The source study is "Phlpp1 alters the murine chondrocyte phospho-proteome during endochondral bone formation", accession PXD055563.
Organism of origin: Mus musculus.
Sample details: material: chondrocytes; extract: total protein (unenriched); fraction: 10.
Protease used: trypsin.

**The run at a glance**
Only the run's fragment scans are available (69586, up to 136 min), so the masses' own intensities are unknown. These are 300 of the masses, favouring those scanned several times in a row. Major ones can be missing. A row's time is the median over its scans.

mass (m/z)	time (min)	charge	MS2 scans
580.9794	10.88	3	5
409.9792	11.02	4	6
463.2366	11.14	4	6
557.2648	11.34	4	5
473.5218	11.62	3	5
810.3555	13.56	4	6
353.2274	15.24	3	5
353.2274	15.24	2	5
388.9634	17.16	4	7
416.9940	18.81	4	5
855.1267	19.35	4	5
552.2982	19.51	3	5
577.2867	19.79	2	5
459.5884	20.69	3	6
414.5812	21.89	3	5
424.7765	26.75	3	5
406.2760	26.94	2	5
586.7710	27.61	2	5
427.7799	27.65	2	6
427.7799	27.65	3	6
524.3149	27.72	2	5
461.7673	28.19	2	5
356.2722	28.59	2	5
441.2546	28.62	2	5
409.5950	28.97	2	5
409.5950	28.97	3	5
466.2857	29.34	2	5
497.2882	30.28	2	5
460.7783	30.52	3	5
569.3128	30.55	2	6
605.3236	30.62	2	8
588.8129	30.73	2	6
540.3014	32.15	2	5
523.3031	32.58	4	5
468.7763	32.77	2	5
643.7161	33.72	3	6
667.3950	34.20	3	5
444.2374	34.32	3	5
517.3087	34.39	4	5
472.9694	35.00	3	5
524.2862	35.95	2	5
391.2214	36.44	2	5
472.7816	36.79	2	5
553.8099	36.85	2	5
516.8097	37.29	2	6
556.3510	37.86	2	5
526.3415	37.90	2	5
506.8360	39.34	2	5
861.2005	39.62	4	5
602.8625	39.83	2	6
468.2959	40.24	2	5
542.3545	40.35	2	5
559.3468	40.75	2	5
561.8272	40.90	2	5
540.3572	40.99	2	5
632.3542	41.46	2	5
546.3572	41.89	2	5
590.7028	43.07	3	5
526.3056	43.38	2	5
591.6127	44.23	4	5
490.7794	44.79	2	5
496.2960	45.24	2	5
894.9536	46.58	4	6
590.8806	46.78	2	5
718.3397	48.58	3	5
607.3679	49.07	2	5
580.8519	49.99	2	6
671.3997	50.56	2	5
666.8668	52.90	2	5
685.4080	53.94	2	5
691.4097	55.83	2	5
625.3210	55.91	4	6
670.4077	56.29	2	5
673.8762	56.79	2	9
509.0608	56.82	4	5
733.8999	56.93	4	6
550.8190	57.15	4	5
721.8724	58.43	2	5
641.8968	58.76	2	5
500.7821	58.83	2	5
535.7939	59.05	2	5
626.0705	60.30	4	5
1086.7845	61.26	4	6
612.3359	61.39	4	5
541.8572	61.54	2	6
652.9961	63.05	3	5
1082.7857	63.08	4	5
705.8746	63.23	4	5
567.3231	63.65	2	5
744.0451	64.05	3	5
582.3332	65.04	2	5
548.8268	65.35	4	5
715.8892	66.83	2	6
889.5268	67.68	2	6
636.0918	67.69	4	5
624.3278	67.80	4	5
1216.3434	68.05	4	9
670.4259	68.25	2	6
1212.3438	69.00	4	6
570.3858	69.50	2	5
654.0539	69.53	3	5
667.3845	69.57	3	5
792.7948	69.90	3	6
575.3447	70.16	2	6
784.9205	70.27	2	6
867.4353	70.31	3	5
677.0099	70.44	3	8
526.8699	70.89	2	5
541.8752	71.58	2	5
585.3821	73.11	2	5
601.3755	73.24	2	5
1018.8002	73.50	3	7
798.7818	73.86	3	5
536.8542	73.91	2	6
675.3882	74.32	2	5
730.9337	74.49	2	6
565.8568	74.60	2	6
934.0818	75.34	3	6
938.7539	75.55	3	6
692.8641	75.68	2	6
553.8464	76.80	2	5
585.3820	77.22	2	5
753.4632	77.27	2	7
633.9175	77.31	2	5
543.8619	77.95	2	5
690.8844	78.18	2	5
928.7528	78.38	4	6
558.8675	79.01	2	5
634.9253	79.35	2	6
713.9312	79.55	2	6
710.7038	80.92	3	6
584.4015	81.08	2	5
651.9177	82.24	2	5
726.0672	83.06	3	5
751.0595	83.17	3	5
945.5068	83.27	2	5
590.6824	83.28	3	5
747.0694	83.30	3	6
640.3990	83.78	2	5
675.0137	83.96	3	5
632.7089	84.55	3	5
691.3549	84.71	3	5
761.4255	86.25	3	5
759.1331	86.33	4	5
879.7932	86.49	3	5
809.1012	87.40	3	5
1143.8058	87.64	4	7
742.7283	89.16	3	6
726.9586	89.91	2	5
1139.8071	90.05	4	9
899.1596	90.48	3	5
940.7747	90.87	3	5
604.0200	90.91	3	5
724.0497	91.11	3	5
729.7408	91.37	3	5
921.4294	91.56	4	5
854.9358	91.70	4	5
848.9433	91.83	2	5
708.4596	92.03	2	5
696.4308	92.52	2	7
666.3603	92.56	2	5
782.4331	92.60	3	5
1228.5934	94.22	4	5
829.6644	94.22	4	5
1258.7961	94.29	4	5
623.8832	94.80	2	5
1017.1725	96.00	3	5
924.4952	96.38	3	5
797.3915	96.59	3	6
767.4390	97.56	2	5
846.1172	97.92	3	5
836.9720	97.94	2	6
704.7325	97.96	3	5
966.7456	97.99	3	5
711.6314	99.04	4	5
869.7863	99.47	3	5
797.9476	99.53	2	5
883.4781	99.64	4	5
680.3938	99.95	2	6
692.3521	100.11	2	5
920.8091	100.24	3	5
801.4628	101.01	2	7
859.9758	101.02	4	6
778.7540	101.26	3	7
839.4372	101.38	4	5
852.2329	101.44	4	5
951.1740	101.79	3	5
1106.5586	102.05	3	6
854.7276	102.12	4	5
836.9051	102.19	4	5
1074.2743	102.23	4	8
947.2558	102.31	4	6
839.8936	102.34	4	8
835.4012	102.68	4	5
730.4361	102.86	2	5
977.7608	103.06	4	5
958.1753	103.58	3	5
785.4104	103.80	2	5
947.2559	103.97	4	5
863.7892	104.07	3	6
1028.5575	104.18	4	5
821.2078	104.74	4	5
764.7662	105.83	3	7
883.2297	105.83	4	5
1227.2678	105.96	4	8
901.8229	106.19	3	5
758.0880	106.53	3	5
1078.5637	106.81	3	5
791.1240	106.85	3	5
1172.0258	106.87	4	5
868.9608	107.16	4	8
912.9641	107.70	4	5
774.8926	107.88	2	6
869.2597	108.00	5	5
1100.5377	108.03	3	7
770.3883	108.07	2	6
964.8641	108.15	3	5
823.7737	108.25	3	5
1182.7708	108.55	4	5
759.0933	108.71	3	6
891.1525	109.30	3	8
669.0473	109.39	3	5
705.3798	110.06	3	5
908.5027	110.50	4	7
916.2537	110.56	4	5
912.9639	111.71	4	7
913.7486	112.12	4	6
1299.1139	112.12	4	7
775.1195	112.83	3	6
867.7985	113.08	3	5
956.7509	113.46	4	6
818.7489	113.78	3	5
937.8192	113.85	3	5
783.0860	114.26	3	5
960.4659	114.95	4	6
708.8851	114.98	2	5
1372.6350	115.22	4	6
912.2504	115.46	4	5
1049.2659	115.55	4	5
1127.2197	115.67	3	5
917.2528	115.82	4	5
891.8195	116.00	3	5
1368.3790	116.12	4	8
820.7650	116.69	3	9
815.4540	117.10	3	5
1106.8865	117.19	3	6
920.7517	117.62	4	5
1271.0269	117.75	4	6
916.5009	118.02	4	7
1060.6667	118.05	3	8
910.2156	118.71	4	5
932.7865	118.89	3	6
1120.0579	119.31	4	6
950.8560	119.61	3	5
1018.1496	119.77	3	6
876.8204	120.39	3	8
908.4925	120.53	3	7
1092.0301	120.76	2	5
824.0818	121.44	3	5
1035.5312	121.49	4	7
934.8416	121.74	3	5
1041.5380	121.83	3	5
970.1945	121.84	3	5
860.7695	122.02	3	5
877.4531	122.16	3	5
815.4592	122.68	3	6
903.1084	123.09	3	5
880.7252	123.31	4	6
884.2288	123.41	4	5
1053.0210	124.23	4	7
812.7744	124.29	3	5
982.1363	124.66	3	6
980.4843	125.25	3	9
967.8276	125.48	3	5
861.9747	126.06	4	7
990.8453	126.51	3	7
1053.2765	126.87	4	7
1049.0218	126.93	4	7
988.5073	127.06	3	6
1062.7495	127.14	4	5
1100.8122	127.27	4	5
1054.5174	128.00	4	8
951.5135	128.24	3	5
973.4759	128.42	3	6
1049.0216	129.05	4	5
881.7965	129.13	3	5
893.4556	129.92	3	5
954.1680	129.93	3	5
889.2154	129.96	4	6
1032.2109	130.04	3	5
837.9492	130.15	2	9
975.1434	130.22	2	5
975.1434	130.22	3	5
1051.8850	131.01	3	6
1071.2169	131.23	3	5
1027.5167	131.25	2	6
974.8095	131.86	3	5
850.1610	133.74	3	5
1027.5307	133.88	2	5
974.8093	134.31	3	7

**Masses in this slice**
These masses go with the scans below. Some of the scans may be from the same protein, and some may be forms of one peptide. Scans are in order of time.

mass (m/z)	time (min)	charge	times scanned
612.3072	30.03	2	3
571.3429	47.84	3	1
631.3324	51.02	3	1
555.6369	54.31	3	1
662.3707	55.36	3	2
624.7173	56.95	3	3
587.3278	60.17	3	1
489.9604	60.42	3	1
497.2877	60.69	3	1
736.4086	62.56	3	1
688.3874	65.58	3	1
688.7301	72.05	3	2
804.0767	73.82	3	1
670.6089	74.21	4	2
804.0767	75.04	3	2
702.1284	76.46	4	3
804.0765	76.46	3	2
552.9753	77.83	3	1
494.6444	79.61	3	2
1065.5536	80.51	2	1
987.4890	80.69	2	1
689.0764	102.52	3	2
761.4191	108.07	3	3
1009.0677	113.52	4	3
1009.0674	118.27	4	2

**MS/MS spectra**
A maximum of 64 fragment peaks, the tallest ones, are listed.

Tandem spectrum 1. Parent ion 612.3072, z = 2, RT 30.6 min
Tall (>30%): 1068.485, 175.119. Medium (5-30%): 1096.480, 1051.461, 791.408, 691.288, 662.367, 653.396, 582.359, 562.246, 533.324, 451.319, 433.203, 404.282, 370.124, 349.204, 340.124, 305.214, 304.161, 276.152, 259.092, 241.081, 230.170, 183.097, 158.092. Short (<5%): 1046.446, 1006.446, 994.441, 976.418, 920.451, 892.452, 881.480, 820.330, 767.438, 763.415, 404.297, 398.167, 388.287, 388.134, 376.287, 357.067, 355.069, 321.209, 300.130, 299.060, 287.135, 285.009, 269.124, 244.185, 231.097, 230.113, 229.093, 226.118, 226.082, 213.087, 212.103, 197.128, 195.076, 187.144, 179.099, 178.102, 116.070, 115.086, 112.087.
Fragment ions: 175.119 y1 +R; 304.161 y2 +E; 433.203 y3 +E; 562.246 y4 +E; 691.288 y5 +E; 820.330 y6 +E; 404.282 b1 +[TMTpro]-V; 533.324 b2 +E; 662.367 b3 +E; 791.408 b4 +E; 920.451 b5 +E; 158.092 y1-17; 287.135 y2-17; 376.287 a1; 763.415 a4; 892.452 a5; 370.124 internal-EEE-18; 388.134 internal-EEE; 112.087 Imm-R-17; 305.214 intact tag
Best hit: [TMTpro]-VEEEEER (prob. 99%)

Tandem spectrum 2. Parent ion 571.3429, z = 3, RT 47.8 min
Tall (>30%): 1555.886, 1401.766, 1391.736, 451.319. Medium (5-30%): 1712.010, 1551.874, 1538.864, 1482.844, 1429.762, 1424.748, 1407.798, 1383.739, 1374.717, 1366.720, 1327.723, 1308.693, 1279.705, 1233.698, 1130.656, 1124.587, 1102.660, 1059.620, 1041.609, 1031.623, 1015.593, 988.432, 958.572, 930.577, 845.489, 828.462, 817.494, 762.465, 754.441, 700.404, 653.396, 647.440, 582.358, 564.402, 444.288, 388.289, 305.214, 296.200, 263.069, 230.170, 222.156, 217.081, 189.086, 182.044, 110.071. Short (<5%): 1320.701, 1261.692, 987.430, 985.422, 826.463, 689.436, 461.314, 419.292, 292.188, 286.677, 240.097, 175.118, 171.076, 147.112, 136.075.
Fragment ions: 451.319 y1 +K[TMTpro]; 582.358 y2 +M; 653.396 y3 +A; 754.441 y4 +T; 461.314 b1 +[TMTpro]-R; 845.489 b4 +QQQ; 958.572 b5 +L; 1059.620 b6 +T; 1130.656 b7 +A; 1261.692 b8 +M; 1233.698 y8-18; 286.677 b2-17^2; 700.404 b3-17; 828.462 b4-17; 1041.609 b6-18; 689.436 a3; 817.494 a4; 930.577 a5; 1031.623 a6; 1102.660 a7; 1712.010 p; 305.214 intact tag
Best hit: [TMTpro]-RQQQLTAMK[TMTpro] (prob. 99%)

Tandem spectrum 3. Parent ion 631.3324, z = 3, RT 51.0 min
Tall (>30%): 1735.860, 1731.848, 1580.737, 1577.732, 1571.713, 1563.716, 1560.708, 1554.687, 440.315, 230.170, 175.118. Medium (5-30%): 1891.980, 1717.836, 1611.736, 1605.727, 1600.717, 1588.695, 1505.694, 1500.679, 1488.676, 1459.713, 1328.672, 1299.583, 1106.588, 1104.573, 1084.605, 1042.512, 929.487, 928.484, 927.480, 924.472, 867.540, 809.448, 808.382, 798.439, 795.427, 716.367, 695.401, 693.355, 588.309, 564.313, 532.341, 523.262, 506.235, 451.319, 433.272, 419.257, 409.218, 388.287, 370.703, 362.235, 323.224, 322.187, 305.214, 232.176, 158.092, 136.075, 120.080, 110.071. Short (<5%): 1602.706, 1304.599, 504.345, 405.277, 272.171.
Fragment ions: 175.118 y1 +R; 322.187 y2 +F; 409.218 y3 +S; 523.262 y4 +N; 1084.605 y6 +EK[TMTpro]; 1328.672 y8 +ED; 1459.713 y9 +M; 433.272 b1 +[TMTpro]-Q; 564.313 b2 +M; 693.355 b3 +E; 808.382 b4 +D; 158.092 y1-17; 506.235 y4-17; 405.277 a1; 1891.980 p; 120.080 Imm-F; 305.214 intact tag
Best hit: [TMTpro]-QMEDEK[TMTpro]NSFR (prob. 99%)

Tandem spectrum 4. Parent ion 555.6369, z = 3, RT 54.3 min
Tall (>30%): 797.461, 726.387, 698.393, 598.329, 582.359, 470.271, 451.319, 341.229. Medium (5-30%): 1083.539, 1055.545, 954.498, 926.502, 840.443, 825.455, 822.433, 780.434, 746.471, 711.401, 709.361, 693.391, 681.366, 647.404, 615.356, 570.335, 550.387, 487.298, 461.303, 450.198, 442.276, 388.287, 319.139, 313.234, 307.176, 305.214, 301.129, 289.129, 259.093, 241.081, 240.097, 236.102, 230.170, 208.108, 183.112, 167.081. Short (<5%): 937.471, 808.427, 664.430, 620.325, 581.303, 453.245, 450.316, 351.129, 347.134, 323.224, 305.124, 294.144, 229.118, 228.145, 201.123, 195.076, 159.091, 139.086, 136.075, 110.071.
Fragment ions: 451.319 y1 +K[TMTpro]; 582.359 y2 +M; 711.401 y3 +E; 840.443 y4 +E; 228.145 b2 +RA; 341.229 b3 +L; 470.271 b4 +E; 598.329 b5 +Q; 726.387 b6 +Q; 825.455 b7 +V; 954.498 b8 +E; 1083.539 b9 +E; 693.391 y3-18; 822.433 y4-18; 453.245 b4-17; 581.303 b5-17; 709.361 b6-17; 808.427 b7-17; 937.471 b8-17; 313.234 a3; 442.276 a4; 570.335 a5; 698.393 a6; 797.461 a7; 926.502 a8; 1055.545 a9; 201.123 internal-VE-28; 229.118 internal-VE; 241.081 internal-EE-18; 259.093 internal-EE; 305.214 intact tag
Best hit: RALEQQVEEMK[TMTpro] (prob. 99%)

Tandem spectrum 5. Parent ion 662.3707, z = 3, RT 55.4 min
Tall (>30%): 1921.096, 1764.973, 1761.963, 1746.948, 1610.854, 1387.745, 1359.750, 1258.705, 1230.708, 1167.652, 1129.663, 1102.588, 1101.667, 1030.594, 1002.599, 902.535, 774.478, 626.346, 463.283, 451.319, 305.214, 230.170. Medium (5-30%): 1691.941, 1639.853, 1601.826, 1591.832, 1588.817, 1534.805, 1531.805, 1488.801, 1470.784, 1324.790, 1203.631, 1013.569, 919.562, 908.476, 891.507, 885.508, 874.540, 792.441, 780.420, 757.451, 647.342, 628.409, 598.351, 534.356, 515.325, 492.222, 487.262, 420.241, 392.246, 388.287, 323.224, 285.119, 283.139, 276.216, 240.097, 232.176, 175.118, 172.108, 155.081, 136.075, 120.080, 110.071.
Fragment ions: 451.319 y1 +K[TMTpro]; 598.351 y2 +M[Oxidation]; 323.224 b3^2 +[TMTpro]-RAL; 774.478 b4 +E; 902.535 b5 +Q; 1030.594 b6 +Q; 1129.663 b7 +V; 1258.705 b8 +E; 1387.745 b9 +E; 534.356 y2-64; 792.441 y4-64; 891.507 y5-64; 515.325 b2-17; 628.409 b3-17; 757.451 b4-17; 885.508 b5-17; 1013.569 b6-17; 1470.784 b10-64; 874.540 a5; 1002.599 a6; 1101.667 a7; 1230.708 a8; 1359.750 a9; 305.214 intact tag
Best hit: [TMTpro]-RALEQQVEEM[Oxidation]K[TMTpro] (prob. 99%)

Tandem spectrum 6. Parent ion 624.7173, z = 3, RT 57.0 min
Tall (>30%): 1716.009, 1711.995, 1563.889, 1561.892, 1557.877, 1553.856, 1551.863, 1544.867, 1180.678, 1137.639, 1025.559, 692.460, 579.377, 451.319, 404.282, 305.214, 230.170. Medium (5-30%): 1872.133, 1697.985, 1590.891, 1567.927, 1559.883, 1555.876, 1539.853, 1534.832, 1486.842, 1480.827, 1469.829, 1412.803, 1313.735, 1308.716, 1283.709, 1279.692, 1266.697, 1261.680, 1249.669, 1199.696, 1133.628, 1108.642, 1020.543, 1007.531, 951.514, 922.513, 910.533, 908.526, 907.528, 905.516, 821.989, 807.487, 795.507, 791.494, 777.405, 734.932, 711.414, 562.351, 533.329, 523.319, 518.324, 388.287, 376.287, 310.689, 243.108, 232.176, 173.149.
Fragment ions: 451.319 y1 +K[TMTpro]; 579.377 y2 +Q; 692.460 y3 +I; 807.487 y4 +D; 922.513 y5 +D; 734.932 y7^2 +NK[TMTpro]; 404.282 b1 +[TMTpro]-V; 518.324 b2 +N; 533.329 b4^2 +K[TMTpro]D; 1180.678 b5 +D; 711.414 b7^2 +IQ; 562.351 y2-17; 376.287 a1; 1872.133 p; 777.405 internal-NK[TMTpro]DD; 305.214 intact tag
Best hit: [TMTpro]-VNK[TMTpro]DDIQK[TMTpro] (prob. 99%)

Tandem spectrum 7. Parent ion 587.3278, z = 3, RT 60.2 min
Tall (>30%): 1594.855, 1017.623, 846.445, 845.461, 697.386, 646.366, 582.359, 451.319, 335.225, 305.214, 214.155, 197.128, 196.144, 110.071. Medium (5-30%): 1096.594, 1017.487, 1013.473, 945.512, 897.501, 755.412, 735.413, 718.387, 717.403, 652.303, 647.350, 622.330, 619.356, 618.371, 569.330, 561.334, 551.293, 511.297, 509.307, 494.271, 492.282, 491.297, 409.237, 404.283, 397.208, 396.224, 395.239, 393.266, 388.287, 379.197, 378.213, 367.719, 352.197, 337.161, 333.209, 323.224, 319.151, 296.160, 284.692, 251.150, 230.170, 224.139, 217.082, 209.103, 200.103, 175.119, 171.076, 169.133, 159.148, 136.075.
Fragment ions: 451.319 y1 +K[TMTpro]; 582.359 y2 +M; 697.386 y3 +D; 897.501 y5 +VT; 1096.594 y7 +AQ; 735.413 b7; 224.139 b2-18; 296.160 b3-17; 396.224 b4-18; 397.208 b4-17; 509.307 b5-18; 646.366 b6-18; 647.350 b6-17; 717.403 b7-18; 718.387 b7-17; 845.461 b8-18; 846.445 b8-17; 945.512 b9-17; 214.155 a2; 200.103 internal-AQ; 209.103 internal-HA; 217.082 internal-TD; 251.150 internal-LH; 337.161 internal-HAQ; 352.197 internal-TLH; 110.071 Imm-H; 305.214 intact tag
Best hit: QIATLHAQVTDMK[TMTpro] (prob. 99%)

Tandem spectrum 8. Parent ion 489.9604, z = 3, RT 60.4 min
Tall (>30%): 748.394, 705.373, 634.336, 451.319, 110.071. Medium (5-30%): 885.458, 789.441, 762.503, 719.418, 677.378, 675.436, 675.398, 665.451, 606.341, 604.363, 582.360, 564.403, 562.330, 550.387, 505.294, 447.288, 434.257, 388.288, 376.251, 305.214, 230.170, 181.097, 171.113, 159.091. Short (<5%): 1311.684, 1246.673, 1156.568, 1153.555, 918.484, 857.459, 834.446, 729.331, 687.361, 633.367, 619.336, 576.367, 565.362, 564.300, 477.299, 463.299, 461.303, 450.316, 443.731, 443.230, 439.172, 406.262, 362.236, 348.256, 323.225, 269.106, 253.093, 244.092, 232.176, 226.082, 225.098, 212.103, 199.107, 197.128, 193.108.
Fragment ions: 451.319 y1 +K[TMTpro]; 550.387 y2 +V; 362.236 b1 +[TMTpro]-G; 604.363 b3 +EL; 675.398 b4 +A; 789.441 b5 +N; 918.484 b6 +E; 576.367 a3; 305.214 intact tag
Best hit: [TMTpro]-GELANEVK[TMTpro] (prob. 95%)
Apparently also in the isolation window: [TMTpro]-AAWDHMK[TMTpro] [z=3] - 447.288 b2; 582.360 y2; 633.367 b3; 719.418 y3; 748.394 b4; 834.446 y4; 885.458 b5

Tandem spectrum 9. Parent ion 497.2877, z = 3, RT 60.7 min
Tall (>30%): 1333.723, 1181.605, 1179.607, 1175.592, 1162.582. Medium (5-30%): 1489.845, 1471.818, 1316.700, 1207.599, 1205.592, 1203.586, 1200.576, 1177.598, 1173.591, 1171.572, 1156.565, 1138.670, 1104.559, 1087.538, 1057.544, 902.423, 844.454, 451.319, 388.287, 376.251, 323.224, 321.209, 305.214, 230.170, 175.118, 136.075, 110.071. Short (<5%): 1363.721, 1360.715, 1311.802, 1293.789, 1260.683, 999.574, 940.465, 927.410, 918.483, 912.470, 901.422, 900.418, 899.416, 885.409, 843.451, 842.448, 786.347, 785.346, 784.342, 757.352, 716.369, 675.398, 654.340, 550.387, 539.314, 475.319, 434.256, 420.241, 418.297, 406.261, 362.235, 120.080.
Fragment ions: 451.319 y1 +K[TMTpro]; 550.387 y2 +V; 999.574 y6; 362.235 b1 +[TMTpro]-G; 675.398 b4 +ELA; 940.465 b6 +NE[Cation:Na]; 912.470 a6; 1489.845 p; 305.214 intact tag
Best hit: [TMTpro]-GELANEVK[TMTpro] with a sodium ion in place of a proton (+21.982 Da); the site is not settled (prob. 40%); or another sequence or form (prob. 60%)

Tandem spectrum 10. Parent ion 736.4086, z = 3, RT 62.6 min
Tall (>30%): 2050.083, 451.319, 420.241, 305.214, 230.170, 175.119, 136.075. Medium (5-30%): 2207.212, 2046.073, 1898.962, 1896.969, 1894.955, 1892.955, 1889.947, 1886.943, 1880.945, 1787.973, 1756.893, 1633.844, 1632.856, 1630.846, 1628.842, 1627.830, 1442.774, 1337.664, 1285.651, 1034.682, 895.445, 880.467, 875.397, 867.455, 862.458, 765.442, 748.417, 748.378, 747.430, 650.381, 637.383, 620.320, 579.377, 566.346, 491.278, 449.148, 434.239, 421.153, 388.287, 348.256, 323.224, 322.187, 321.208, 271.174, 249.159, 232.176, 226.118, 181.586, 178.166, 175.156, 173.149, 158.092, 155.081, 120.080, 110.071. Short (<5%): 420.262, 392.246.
Fragment ions: 451.319 y1 +K[TMTpro]; 566.346 y2 +D; 637.383 y3 +A; 765.442 y4 +Q; 880.467 y5 +D; 1787.973 y10; 420.241 b1 +[TMTpro]-N[Deamidated]; 491.278 b2 +A; 620.320 b3 +E; 748.378 b4 +Q; 895.445 b5 +F; 1442.774 b7 +K[TMTpro]D; 1756.893 b10 +QAD; 747.430 y4-18; 748.417 y4-17; 862.458 y5-18; 392.246 a1; 867.455 a5; 2207.212 p; 120.080 Imm-F; 305.214 intact tag
Best hit: [TMTpro]-N[Deamidated]AEQFK[TMTpro]DQADK[TMTpro] (prob. 99%)

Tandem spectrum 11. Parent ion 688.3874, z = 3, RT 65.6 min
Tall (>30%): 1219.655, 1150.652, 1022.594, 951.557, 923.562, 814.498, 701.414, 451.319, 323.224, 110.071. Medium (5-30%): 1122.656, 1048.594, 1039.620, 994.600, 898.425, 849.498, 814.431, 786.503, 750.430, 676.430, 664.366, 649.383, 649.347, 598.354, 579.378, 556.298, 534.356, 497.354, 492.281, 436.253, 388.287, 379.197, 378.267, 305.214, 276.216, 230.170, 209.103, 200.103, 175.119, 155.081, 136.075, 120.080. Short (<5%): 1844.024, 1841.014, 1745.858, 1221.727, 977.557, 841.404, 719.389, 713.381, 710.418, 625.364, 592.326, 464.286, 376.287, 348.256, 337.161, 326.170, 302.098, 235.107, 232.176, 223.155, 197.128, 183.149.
Fragment ions: 451.319 y1 +K[TMTpro]; 598.354 y2 +M[Oxidation]; 713.381 y3 +D; 814.431 y4 +T; 701.414 b4; 814.498 b5 +L; 951.557 b6 +H; 1022.594 b7 +A; 1150.652 b8 +Q; 625.364 b9^2 +V; 534.356 y2-64; 649.383 y3-64; 750.430 y4-64; 849.498 y5-64; 977.557 y6-64; 1048.594 y7-64; 786.503 a5; 923.562 a6; 994.600 a7; 1122.656 a8; 337.161 internal-HAQ; 110.071 Imm-H; 305.214 intact tag
Best hit: [TMTpro]-Q[Ammonia-loss]IATLHAQVTDM[Oxidation]K[TMTpro] (prob. 70%); or another sequence or form (prob. 30%)

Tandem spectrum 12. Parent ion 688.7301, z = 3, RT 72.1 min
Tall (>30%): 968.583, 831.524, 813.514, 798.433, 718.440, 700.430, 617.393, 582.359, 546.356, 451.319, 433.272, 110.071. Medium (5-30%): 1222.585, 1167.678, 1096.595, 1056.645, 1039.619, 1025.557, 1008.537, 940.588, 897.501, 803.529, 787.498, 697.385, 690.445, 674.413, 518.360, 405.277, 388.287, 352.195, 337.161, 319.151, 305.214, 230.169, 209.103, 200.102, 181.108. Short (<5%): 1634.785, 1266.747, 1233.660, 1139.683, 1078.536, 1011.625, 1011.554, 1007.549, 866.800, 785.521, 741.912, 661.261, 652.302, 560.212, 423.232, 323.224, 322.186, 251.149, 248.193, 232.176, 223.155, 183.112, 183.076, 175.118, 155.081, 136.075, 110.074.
Relative to scan 7, this peptide measures about 304.21 Da heavier. Recurring here: that scan's y1, y2, y3, y5 and y7. Moved by the same mass: scan 7's b7 to 1039.619.
Fragment ions: 451.319 y1 +K[TMTpro]; 582.359 y2 +M; 697.385 y3 +D; 798.433 y4 +T; 897.501 y5 +V; 1025.557 y6 +Q; 1096.595 y7 +A; 1233.660 y8 +H; 433.272 b1 +[TMTpro]-Q; 546.356 b2 +I; 617.393 b3 +A; 718.440 b4 +T; 831.524 b5 +L; 968.583 b6 +H; 1039.619 b7 +A; 1167.678 b8 +Q; 1266.747 b9 +V; 741.912 b11^2 +TD; 1007.549 y6-18; 1008.537 y6-17; 700.430 b4-18; 813.514 b5-18; 405.277 a1; 518.360 a2; 690.445 a4; 803.529 a5; 940.588 a6; 1011.625 a7; 1139.683 a8; 181.108 internal-HA-28; 200.102 internal-AQ; 209.103 internal-HA; 223.155 internal-LH-28; 251.149 internal-LH; 322.186 internal-LHA; 337.161 internal-HAQ; 352.195 internal-TLH; 423.232 internal-ATLH; 110.071 Imm-H; 305.214 intact tag
Best hit: [TMTpro]-QIATLHAQVTDMK[TMTpro] (prob. 99%)

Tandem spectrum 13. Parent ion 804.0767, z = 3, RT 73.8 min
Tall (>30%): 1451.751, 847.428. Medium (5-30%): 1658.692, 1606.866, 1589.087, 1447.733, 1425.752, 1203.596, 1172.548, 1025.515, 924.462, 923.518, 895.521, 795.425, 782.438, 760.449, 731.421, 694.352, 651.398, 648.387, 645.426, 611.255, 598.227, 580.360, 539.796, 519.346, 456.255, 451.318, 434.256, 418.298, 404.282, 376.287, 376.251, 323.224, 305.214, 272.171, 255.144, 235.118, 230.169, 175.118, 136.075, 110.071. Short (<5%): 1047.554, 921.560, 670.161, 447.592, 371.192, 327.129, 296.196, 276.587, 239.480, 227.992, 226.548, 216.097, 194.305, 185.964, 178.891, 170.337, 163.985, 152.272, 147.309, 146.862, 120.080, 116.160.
Fragment ions: 451.318 y1 +K[TMTpro]; 580.360 y2 +E; 651.398 y3 +A; 782.438 y4 +M; 895.521 y5 +L; 418.298 b1 +[TMTpro]-L; 519.346 b2 +T; 648.387 b3 +E; 795.425 b4 +M[Oxidation]; 924.462 b5 +E; 1025.515 b6 +T; 1172.548 b7 +M[Oxidation]; 731.421 b4-64; 305.214 intact tag
Best hit: [TMTpro]-LTEM[Oxidation]ETM[Oxidation]QSQLMAEK[TMTpro] (prob. 99%)
Apparently also in the isolation window: [TMTpro]-VAVADYVEPSPR [z=2] - 175.118 y1; 272.171 y2; 456.255 y4; 645.426 b4; 760.449 b5; 847.428 y7; 923.518 b6; 1203.596 y11

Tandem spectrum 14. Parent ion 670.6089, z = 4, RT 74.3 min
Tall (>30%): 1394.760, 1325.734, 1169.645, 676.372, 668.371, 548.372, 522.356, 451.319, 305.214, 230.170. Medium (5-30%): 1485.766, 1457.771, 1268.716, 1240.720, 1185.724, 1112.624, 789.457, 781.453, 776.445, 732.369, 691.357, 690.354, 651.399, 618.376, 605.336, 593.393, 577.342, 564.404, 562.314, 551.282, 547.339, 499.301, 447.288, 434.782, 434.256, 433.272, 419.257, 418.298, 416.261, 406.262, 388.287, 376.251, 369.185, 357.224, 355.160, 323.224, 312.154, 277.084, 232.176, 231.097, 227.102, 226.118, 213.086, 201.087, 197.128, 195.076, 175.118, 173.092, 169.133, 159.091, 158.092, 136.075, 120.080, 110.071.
Fragment ions: 451.319 y1 +K[TMTpro]; 522.356 y2 +A; 651.399 y3 +E; 434.782 b2^2 +[TMTpro]-K[TMTpro]M; 499.301 b3^2 +E; 1112.624 b4 +D; 1169.645 b5 +G; 1268.716 b6 +V; 1325.734 b7 +G; 1485.766 b8 +C[Carbamidomethyl]; 1240.720 a6; 1457.771 a8; 305.214 intact tag
Best hit: [TMTpro]-K[TMTpro]MEDGVGC[Carbamidomethyl]LETAEEAK[TMTpro] (prob. 99%)

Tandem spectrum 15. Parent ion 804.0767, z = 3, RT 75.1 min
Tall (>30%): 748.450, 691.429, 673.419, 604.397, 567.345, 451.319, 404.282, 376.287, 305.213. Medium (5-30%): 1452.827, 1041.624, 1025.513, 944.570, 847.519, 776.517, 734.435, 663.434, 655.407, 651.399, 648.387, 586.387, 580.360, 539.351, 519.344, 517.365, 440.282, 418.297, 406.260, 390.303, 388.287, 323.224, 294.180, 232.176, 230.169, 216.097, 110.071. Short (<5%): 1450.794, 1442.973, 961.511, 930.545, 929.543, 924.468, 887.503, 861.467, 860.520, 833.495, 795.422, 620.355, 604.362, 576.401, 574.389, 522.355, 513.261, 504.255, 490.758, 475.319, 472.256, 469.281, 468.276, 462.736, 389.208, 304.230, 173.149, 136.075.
Same precursor as scan 13. A modification may sit on another residue here, which would move the fragments between the two sites. Shared peaks include that scan's b2, b3, b4, b5, b6, y1, y2 and y3.
Fragment ions: 451.319 y1 +K[TMTpro]; 580.360 y2 +E; 651.399 y3 +A; 418.297 b1 +[TMTpro]-L; 519.344 b2 +T; 648.387 b3 +E; 795.422 b4 +M[Oxidation]; 924.468 b5 +E; 1025.513 b6 +T; 734.435 y4-64; 847.519 y5-64; 961.511 b6-64; 390.303 a1; 305.213 intact tag
Best hit: [TMTpro]-LTEM[Oxidation]ETMQSQLM[Oxidation]AEK[TMTpro] (prob. 50%); or [TMTpro]-LTEM[Oxidation]ETM[Oxidation]QSQLMAEK[TMTpro] (prob. 40%)
Positional isomers that this scan does not fully resolve.

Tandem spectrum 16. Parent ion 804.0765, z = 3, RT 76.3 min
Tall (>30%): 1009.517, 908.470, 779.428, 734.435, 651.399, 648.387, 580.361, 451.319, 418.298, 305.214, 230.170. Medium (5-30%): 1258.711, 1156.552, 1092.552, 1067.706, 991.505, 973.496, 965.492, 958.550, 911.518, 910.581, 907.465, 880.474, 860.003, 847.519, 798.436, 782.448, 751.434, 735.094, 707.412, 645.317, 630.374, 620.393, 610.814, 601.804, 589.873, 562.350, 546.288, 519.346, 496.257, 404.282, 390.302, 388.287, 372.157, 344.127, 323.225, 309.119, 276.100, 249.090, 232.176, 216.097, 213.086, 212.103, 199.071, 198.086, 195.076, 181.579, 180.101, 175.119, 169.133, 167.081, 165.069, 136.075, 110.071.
Same precursor as scan 13, but 2 min later. A modification may sit on another residue here, which would move the fragments between the two sites. Shared peaks include that scan's b1, b2, b3, y1, y2 and y3.
Fragment ions: 451.319 y1 +K[TMTpro]; 580.361 y2 +E; 651.399 y3 +A; 798.436 y4 +M[Oxidation]; 911.518 y5 +L; 418.298 b1 +[TMTpro]-L; 519.346 b2 +T; 648.387 b3 +E; 779.428 b4 +M; 908.470 b5 +E; 1009.517 b6 +T; 1156.552 b7 +M[Oxidation]; 562.350 y2-18; 734.435 y4-64; 847.519 y5-64; 630.374 b3-18; 991.505 b6-18; 1092.552 b7-64; 390.302 a1; 620.393 a3; 751.434 a4; 880.474 a5; 198.086 internal-QS-18; 216.097 internal-QS; 249.090 internal-TM[Oxidation]; 276.100 internal-M[Oxidation]Q; 305.214 intact tag
Best hit: [TMTpro]-LTEMETM[Oxidation]QSQLM[Oxidation]AEK[TMTpro] (prob. 99%)

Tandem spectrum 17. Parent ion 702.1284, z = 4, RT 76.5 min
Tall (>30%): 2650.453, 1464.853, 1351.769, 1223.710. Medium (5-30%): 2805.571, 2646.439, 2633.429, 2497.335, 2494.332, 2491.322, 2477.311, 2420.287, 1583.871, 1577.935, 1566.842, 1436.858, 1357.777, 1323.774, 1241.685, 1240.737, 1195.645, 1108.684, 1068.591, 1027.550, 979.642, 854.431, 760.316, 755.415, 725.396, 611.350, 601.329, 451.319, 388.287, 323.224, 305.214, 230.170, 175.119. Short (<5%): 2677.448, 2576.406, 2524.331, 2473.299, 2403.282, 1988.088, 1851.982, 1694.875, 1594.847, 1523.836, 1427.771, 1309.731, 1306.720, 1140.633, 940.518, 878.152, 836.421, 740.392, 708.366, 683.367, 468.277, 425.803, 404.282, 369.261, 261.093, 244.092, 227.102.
Fragment ions: 451.319 y1 +K[TMTpro]; 611.350 y2 +C[Carbamidomethyl]; 725.396 y3 +N; 369.261 b1^2 +[TMTpro]-K[TMTpro]; 425.803 b2^2 +L; 979.642 b3 +E; 1108.684 b4 +E; 1223.710 b5 +D; 1351.769 b6 +Q; 1464.853 b7 +I; 1577.935 b8 +I; 708.366 y3-17; 836.421 y4-17; 1323.774 a6; 1436.858 a7; 305.214 intact tag
Best hit: [TMTpro]-K[TMTpro]LEEDQIIMEDQNC[Carbamidomethyl]K[TMTpro] (prob. 99%)

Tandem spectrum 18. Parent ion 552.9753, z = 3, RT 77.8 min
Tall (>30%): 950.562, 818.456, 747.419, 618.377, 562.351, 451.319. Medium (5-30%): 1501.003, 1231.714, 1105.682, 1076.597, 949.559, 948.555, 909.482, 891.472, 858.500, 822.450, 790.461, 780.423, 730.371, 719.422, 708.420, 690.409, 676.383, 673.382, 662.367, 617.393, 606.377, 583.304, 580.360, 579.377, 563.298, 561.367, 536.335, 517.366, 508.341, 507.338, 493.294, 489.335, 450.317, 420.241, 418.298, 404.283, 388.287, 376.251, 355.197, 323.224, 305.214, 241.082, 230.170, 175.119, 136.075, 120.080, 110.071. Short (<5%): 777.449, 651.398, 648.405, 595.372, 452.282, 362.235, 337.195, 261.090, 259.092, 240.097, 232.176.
Fragment ions: 451.319 y1 +K[TMTpro]; 579.377 y2 +Q; 708.420 y3 +E; 376.251 b1 +[TMTpro]-A; 489.335 b2 +L; 618.377 b3 +E; 747.419 b4 +E; 818.456 b5 +A; 561.367 y2-18; 562.351 y2-17; 690.409 y3-18; 719.422 a4; 790.461 a5; 241.082 internal-EE-18; 259.092 internal-EE; 261.090 internal-ME; 305.214 intact tag
Best hit: [TMTpro]-ALEEAMEQK[TMTpro] (prob. 99%)

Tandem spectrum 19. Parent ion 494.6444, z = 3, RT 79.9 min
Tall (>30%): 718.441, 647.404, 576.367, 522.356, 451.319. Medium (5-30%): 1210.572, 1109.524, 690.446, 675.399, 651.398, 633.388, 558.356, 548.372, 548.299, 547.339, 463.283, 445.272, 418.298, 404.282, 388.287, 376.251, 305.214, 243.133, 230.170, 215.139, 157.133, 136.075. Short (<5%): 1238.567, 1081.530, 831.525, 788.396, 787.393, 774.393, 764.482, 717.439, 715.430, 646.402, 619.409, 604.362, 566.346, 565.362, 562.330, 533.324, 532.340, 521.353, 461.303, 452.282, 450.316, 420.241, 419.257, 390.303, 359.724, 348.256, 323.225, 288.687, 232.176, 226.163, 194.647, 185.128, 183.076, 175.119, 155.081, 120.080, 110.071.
Fragment ions: 451.319 y1 +K[TMTpro]; 226.163 y1^2; 522.356 y2 +A; 651.398 y3 +E; 764.482 y4 +L; 376.251 b1 +[TMTpro]-A; 463.283 b2 +S; 576.367 b3 +I; 647.404 b4 +A; 718.441 b5 +A; 831.525 b6 +L; 633.388 y3-18; 445.272 b2-18; 558.356 b3-18; 348.256 a1; 548.372 a3; 619.409 a4; 690.446 a5; 157.133 internal-IA-28; 185.128 internal-IA; 215.139 internal-LE-28; 243.133 internal-LE; 305.214 intact tag
Best hit: [TMTpro]-ASIAALEAK[TMTpro] (prob. 99%)

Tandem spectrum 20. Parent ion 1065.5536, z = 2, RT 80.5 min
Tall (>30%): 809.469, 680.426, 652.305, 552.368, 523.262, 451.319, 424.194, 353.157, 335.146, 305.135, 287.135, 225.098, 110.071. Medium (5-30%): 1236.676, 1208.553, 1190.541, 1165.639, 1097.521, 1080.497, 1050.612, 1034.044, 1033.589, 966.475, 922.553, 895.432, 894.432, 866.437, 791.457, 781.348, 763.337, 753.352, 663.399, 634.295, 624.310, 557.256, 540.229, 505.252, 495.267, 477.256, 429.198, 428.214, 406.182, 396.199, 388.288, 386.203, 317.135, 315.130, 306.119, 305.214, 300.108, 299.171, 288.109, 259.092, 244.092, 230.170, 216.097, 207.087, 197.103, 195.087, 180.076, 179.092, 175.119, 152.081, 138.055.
Fragment ions: 451.319 y1 +K[TMTpro]; 552.368 y2 +T; 680.426 y3 +Q; 809.469 y4 +E; 922.553 y5 +L; 1050.612 y6 +Q; 1165.639 y7 +D; 1236.676 y8 +A; 225.098 b2 +HS; 353.157 b3 +Q; 424.194 b4 +A; 523.262 b5 +V; 652.305 b6 +E; 781.348 b7 +E; 894.432 b8 +L; 1080.497 b10 +AD; 1208.553 b11 +Q; 663.399 y3-17; 791.457 y4-18; 1033.589 y6-17; 207.087 b2-18; 335.146 b3-18; 406.182 b4-18; 505.252 b5-18; 634.295 b6-18; 763.337 b7-18; 1190.541 b11-18; 197.103 a2; 396.199 a4; 495.267 a5; 624.310 a6; 753.352 a7; 866.437 a8; 216.097 internal-SQ; 244.092 internal-DQ; 259.092 internal-EE; 287.135 internal-SQA; 299.171 internal-QAV; 315.130 internal-ADQ; 386.203 internal-SQAV; 428.214 internal-QAVE; 429.198 internal-AVEE; 110.071 Imm-H; 305.214 intact tag; 895.432 b8 M+1
Best hit: HSQAVEELADQLEQTK[TMTpro] (prob. 99%)

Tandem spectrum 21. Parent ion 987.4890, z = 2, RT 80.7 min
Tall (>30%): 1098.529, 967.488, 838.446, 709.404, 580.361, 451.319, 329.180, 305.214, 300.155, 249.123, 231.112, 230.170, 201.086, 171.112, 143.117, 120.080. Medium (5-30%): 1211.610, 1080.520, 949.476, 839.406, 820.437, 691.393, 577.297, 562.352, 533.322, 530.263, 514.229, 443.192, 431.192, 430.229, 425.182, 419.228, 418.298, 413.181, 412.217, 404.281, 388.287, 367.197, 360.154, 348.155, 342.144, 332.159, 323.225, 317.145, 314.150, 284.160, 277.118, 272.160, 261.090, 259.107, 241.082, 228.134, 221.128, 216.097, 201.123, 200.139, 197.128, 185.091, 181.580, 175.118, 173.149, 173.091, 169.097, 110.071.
Fragment ions: 451.319 y1 +K[TMTpro]; 580.361 y2 +E; 709.404 y3 +E; 838.446 y4 +E; 967.488 y5 +E; 1098.529 y6 +M; 1211.610 y7 +L; 171.112 b2 +VA; 300.155 b3 +E; 562.352 y2-18; 691.393 y3-18; 820.437 y4-18; 949.476 y5-18; 1080.520 y6-18; 530.263 b5-18; 143.117 a2; 272.160 a3; 173.091 internal-AE-28; 200.139 internal-NL-28; 201.086 internal-AE; 216.097 internal-TN; 221.128 internal-FT-28; 228.134 internal-NL; 231.112 internal-FT-18; 249.123 internal-FT; 259.107 internal-EF-18; 261.090 internal-ME; 277.118 internal-EF; 317.145 internal-TTN; 329.180 internal-TNL; 348.155 internal-AEF; 430.229 internal-TTNL; 120.080 Imm-F; 305.214 intact tag
Best hit: VAEFTTNLMEEEEK[TMTpro] (prob. 99%)

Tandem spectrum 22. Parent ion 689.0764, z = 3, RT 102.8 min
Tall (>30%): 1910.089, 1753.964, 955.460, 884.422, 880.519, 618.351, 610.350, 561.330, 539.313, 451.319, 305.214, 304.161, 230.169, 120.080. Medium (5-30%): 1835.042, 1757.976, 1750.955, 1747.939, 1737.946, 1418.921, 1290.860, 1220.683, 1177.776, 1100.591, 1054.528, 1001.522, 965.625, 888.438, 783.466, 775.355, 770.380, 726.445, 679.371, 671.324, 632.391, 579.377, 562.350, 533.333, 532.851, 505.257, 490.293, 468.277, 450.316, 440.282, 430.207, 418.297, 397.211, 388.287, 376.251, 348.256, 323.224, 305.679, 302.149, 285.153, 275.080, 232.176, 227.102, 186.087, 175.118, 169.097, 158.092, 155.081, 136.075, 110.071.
Fragment ions: 175.118 y1 +R; 304.161 y2 +E; 775.355 y6; 888.438 y7 +L; 1001.522 y8 +L; 1100.591 y9 +V; 418.297 b1 +[TMTpro]-L; 965.625 b3 +K[TMTpro]D; 532.851 b4^2 +V; 1177.776 b5 +L; 1290.860 b6 +L; 1418.921 b7 +Q; 158.092 y1-17; 305.214 intact tag
Best hit: [TMTpro]-LK[TMTpro]DVLLQVEDER (prob. 99%)
Apparently also in the isolation window: [TMTpro]-YAAC[Carbamidomethyl]NAVGQMATDFAPGFQK[TMTpro] [z=4] - 451.319 y1; 539.313 b2; 579.377 y2; 610.350 b3; 726.445 y3; 770.380 b4; 783.466 y4; 880.519 y5; 884.422 b5; 955.460 b6; 1054.528 b7

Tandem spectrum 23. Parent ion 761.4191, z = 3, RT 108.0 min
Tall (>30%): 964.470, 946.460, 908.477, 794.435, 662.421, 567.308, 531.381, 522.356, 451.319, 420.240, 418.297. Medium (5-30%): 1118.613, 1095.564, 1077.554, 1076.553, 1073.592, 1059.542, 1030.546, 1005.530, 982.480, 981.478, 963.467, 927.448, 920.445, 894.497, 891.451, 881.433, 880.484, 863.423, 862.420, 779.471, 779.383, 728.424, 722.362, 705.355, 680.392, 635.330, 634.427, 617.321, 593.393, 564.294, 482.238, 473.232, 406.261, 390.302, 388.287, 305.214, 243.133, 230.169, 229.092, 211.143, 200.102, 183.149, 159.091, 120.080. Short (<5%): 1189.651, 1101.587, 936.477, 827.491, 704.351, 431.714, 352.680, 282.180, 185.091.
Fragment ions: 451.319 y1 +K[TMTpro]; 522.356 y2 +A; 593.393 y3 +A; 779.471 y4 +W; 894.497 y5 +D; 420.240 b1 +[TMTpro]-N[Deamidated]; 567.308 b2 +F; 680.392 b3 +I; 794.435 b4 +N; 908.477 b5 +N; 1005.530 b6 +P; 1118.613 b7 +L; 1189.651 b8 +A; 891.451 b5-17; 1101.587 b7-17; 880.484 a5; 282.180 internal-PLA; 120.080 Imm-F; 159.091 Imm-W; 305.214 intact tag
Best hit: [TMTpro]-N[Deamidated]FINNPLAQADWAAK[TMTpro] (prob. 99%)

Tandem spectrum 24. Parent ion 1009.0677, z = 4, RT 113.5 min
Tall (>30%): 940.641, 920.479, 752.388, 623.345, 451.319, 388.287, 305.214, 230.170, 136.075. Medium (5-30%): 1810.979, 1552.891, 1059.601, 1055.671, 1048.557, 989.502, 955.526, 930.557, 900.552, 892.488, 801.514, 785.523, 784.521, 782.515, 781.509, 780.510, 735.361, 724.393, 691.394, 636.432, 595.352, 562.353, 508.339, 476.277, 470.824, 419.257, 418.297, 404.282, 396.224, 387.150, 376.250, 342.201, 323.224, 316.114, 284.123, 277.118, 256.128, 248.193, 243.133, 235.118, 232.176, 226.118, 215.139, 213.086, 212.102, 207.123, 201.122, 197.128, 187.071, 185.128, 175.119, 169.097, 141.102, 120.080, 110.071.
Fragment ions: 451.319 y1 +K[TMTpro]; 940.641 y3 +GK[TMTpro]; 470.824 y3^2; 1055.671 y4 +N[Deamidated]; 419.257 b1 +[TMTpro]-N; 476.277 b2 +G; 623.345 b3 +F; 752.388 b4 +E; 920.479 b6 +PA; 1552.891 b9 +SLK[TMTpro]; 1810.979 b11 +EE; 955.526 b12^2 +V; 1048.557 b14^2 +GE; 735.361 b4-17; 989.502 b7-18; 595.352 a3; 724.393 a4; 892.488 a6; 256.128 internal-PAS; 316.114 internal-GEE; 342.201 internal-IVE; 387.150 internal-GEEA; 691.394 internal-K[TMTpro]EE; 801.514 internal-PASLK[TMTpro]; 930.557 internal-PASLK[TMTpro]E; 120.080 Imm-F; 305.214 intact tag
Best hit: [TMTpro]-NGFEPASLK[TMTpro]EEVGEEAIVELVEN[Deamidated]GK[TMTpro]K[TMTpro] (prob. 90%)

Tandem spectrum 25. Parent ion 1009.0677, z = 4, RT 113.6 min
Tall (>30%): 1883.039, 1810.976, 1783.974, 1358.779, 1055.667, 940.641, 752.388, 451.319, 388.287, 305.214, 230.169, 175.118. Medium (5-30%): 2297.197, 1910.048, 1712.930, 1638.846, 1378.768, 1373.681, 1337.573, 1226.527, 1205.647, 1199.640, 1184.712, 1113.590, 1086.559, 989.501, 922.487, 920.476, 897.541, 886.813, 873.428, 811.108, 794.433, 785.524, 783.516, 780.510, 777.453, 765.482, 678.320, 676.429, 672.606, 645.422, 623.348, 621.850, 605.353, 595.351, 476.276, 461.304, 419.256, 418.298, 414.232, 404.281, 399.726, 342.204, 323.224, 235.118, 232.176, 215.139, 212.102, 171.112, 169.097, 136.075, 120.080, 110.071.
Same precursor as scan 24 and at about the same time. Shared peaks include that scan's b2, b3, b4, b6, b11, y1, y3 and y4.
Fragment ions: 451.319 y1 +K[TMTpro]; 940.641 y3 +GK[TMTpro]; 1055.667 y4 +N[Deamidated]; 1184.712 y5 +E; 419.256 b1 +[TMTpro]-N; 476.276 b2 +G; 623.348 b3 +F; 752.388 b4 +E; 920.476 b6 +PA; 1810.976 b11; 1910.048 b12 +V; 989.501 b7-18; 595.351 a3; 342.204 internal-IVE; 605.353 internal-N[Deamidated]GK[TMTpro]; 120.080 Imm-F; 305.214 intact tag
Best hit: [TMTpro]-NGFEPASLK[TMTpro]EEVGEEAIVELVEN[Deamidated]GK[TMTpro]K[TMTpro] (prob. 90%)

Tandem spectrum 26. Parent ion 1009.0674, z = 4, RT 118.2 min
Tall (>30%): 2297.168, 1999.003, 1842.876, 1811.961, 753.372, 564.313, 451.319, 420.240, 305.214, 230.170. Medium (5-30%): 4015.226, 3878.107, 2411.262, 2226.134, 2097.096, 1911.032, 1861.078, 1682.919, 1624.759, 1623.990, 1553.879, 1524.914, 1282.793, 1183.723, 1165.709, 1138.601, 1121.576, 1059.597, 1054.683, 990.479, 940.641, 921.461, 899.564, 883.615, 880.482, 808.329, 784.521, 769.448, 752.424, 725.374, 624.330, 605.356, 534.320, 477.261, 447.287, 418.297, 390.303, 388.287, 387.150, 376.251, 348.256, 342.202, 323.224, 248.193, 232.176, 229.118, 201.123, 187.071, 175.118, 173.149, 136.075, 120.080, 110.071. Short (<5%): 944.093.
Fragment ions: 451.319 y1 +K[TMTpro]; 883.615 y2 +K[TMTpro]; 940.641 y3 +G; 1054.683 y4 +N; 1183.723 y5 +E; 1282.793 y6 +V; 1524.914 y8 +EL; 1623.990 y9 +V; 420.240 b1 +[TMTpro]-N[Deamidated]; 477.261 b2 +G; 624.330 b3 +F; 753.372 b4 +E; 921.461 b6 +PA; 1121.576 b8 +SL; 1553.879 b9 +K[TMTpro]; 1682.919 b10 +E; 1811.961 b11 +E; 1911.032 b12 +V; 2097.096 b14 +GE; 2226.134 b15 +E; 2297.168 b16 +A; 1165.709 y5-18; 990.479 b7-18; 725.374 a4; 187.071 internal-GE; 201.123 internal-SL; 229.118 internal-EV; 342.202 internal-IVE; 387.150 internal-GEEA; 120.080 Imm-F; 305.214 intact tag
Best hit: [TMTpro]-N[Deamidated]GFEPASLK[TMTpro]EEVGEEAIVELVENGK[TMTpro]K[TMTpro] (prob. 99%)

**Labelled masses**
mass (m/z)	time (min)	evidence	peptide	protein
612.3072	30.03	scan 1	[TMTpro]-VEEEEER	Myh9 (or a close relative)
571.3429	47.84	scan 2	[TMTpro]-RQQQLTAMK[TMTpro]	Myh9 (or a close relative)
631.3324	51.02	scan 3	[TMTpro]-QMEDEK[TMTpro]NSFR	Myh9
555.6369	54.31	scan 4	RALEQQVEEMK[TMTpro]	Myh9
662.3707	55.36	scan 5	[TMTpro]-RALEQQVEEM[Oxidation]K[TMTpro]	Myh9
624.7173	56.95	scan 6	[TMTpro]-VNK[TMTpro]DDIQK[TMTpro]	Myh9 (or a close relative)
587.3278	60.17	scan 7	QIATLHAQVTDMK[TMTpro]	Myh9
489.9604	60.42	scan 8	[TMTpro]-GELANEVK[TMTpro]	Myh9
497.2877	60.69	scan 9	[TMTpro]-GELANEVK[TMTpro] + a sodium ion in place of a proton (+21.982 Da) (site open) (only a guess)	Myh9, if the peptide is right
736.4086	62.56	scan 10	[TMTpro]-N[Deamidated]AEQFK[TMTpro]DQADK[TMTpro]	Myh9
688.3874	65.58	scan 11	[TMTpro]-Q[Ammonia-loss]IATLHAQVTDM[Oxidation]K[TMTpro] (uncertain)	Myh9, if the peptide is right
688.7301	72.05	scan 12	[TMTpro]-QIATLHAQVTDMK[TMTpro]	Myh9
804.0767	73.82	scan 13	[TMTpro]-LTEM[Oxidation]ETM[Oxidation]QSQLMAEK[TMTpro]	Myh9
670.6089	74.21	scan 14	[TMTpro]-K[TMTpro]MEDGVGC[Carbamidomethyl]LETAEEAK[TMTpro]	Myh9
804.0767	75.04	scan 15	[TMTpro]-LTEM[Oxidation]ETMQSQLM[Oxidation]AEK[TMTpro] (site uncertain)	Myh9
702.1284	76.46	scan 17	[TMTpro]-K[TMTpro]LEEDQIIMEDQNC[Carbamidomethyl]K[TMTpro]	Myh9
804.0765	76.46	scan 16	[TMTpro]-LTEMETM[Oxidation]QSQLM[Oxidation]AEK[TMTpro]	Myh9
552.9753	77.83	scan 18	[TMTpro]-ALEEAMEQK[TMTpro]	Myh9
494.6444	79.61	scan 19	[TMTpro]-ASIAALEAK[TMTpro]	Myh9
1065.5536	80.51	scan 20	HSQAVEELADQLEQTK[TMTpro]	Myh9
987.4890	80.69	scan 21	VAEFTTNLMEEEEK[TMTpro]	Myh9
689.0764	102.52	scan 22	[TMTpro]-LK[TMTpro]DVLLQVEDER	Myh9
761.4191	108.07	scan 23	[TMTpro]-N[Deamidated]FINNPLAQADWAAK[TMTpro]	Myh9
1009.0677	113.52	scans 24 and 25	[TMTpro]-NGFEPASLK[TMTpro]EEVGEEAIVELVEN[Deamidated]GK[TMTpro]K[TMTpro]	Myh9
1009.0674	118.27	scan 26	[TMTpro]-N[Deamidated]GFEPASLK[TMTpro]EEVGEEAIVELVENGK[TMTpro]K[TMTpro]	Myh9

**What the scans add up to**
- Scans 1, 2, 3, 4, 5, 6, 7, 8, 10, 12, 13, 14, 15, 16, 17, 18, 19, 20, 21, 22, 23, 24, 25 and 26: 18 peptides of Myosin-9 (Myh9, Q8VDD5). These scans cover residues 15-29, 39-64, 67-74, 802-810, 868-882, 924-930, 975-989, 1001-1014, 1194-1209, 1227-1234, 1333-1342, 1358-1370, 1372-1387, 1484-1492, 1528-1538, 1807-1815, 1844-1855 and 1857-1867 of its 1960 residues. 3 of the peptides could also come from a close relative. Scans 9 and 11 may belong here too.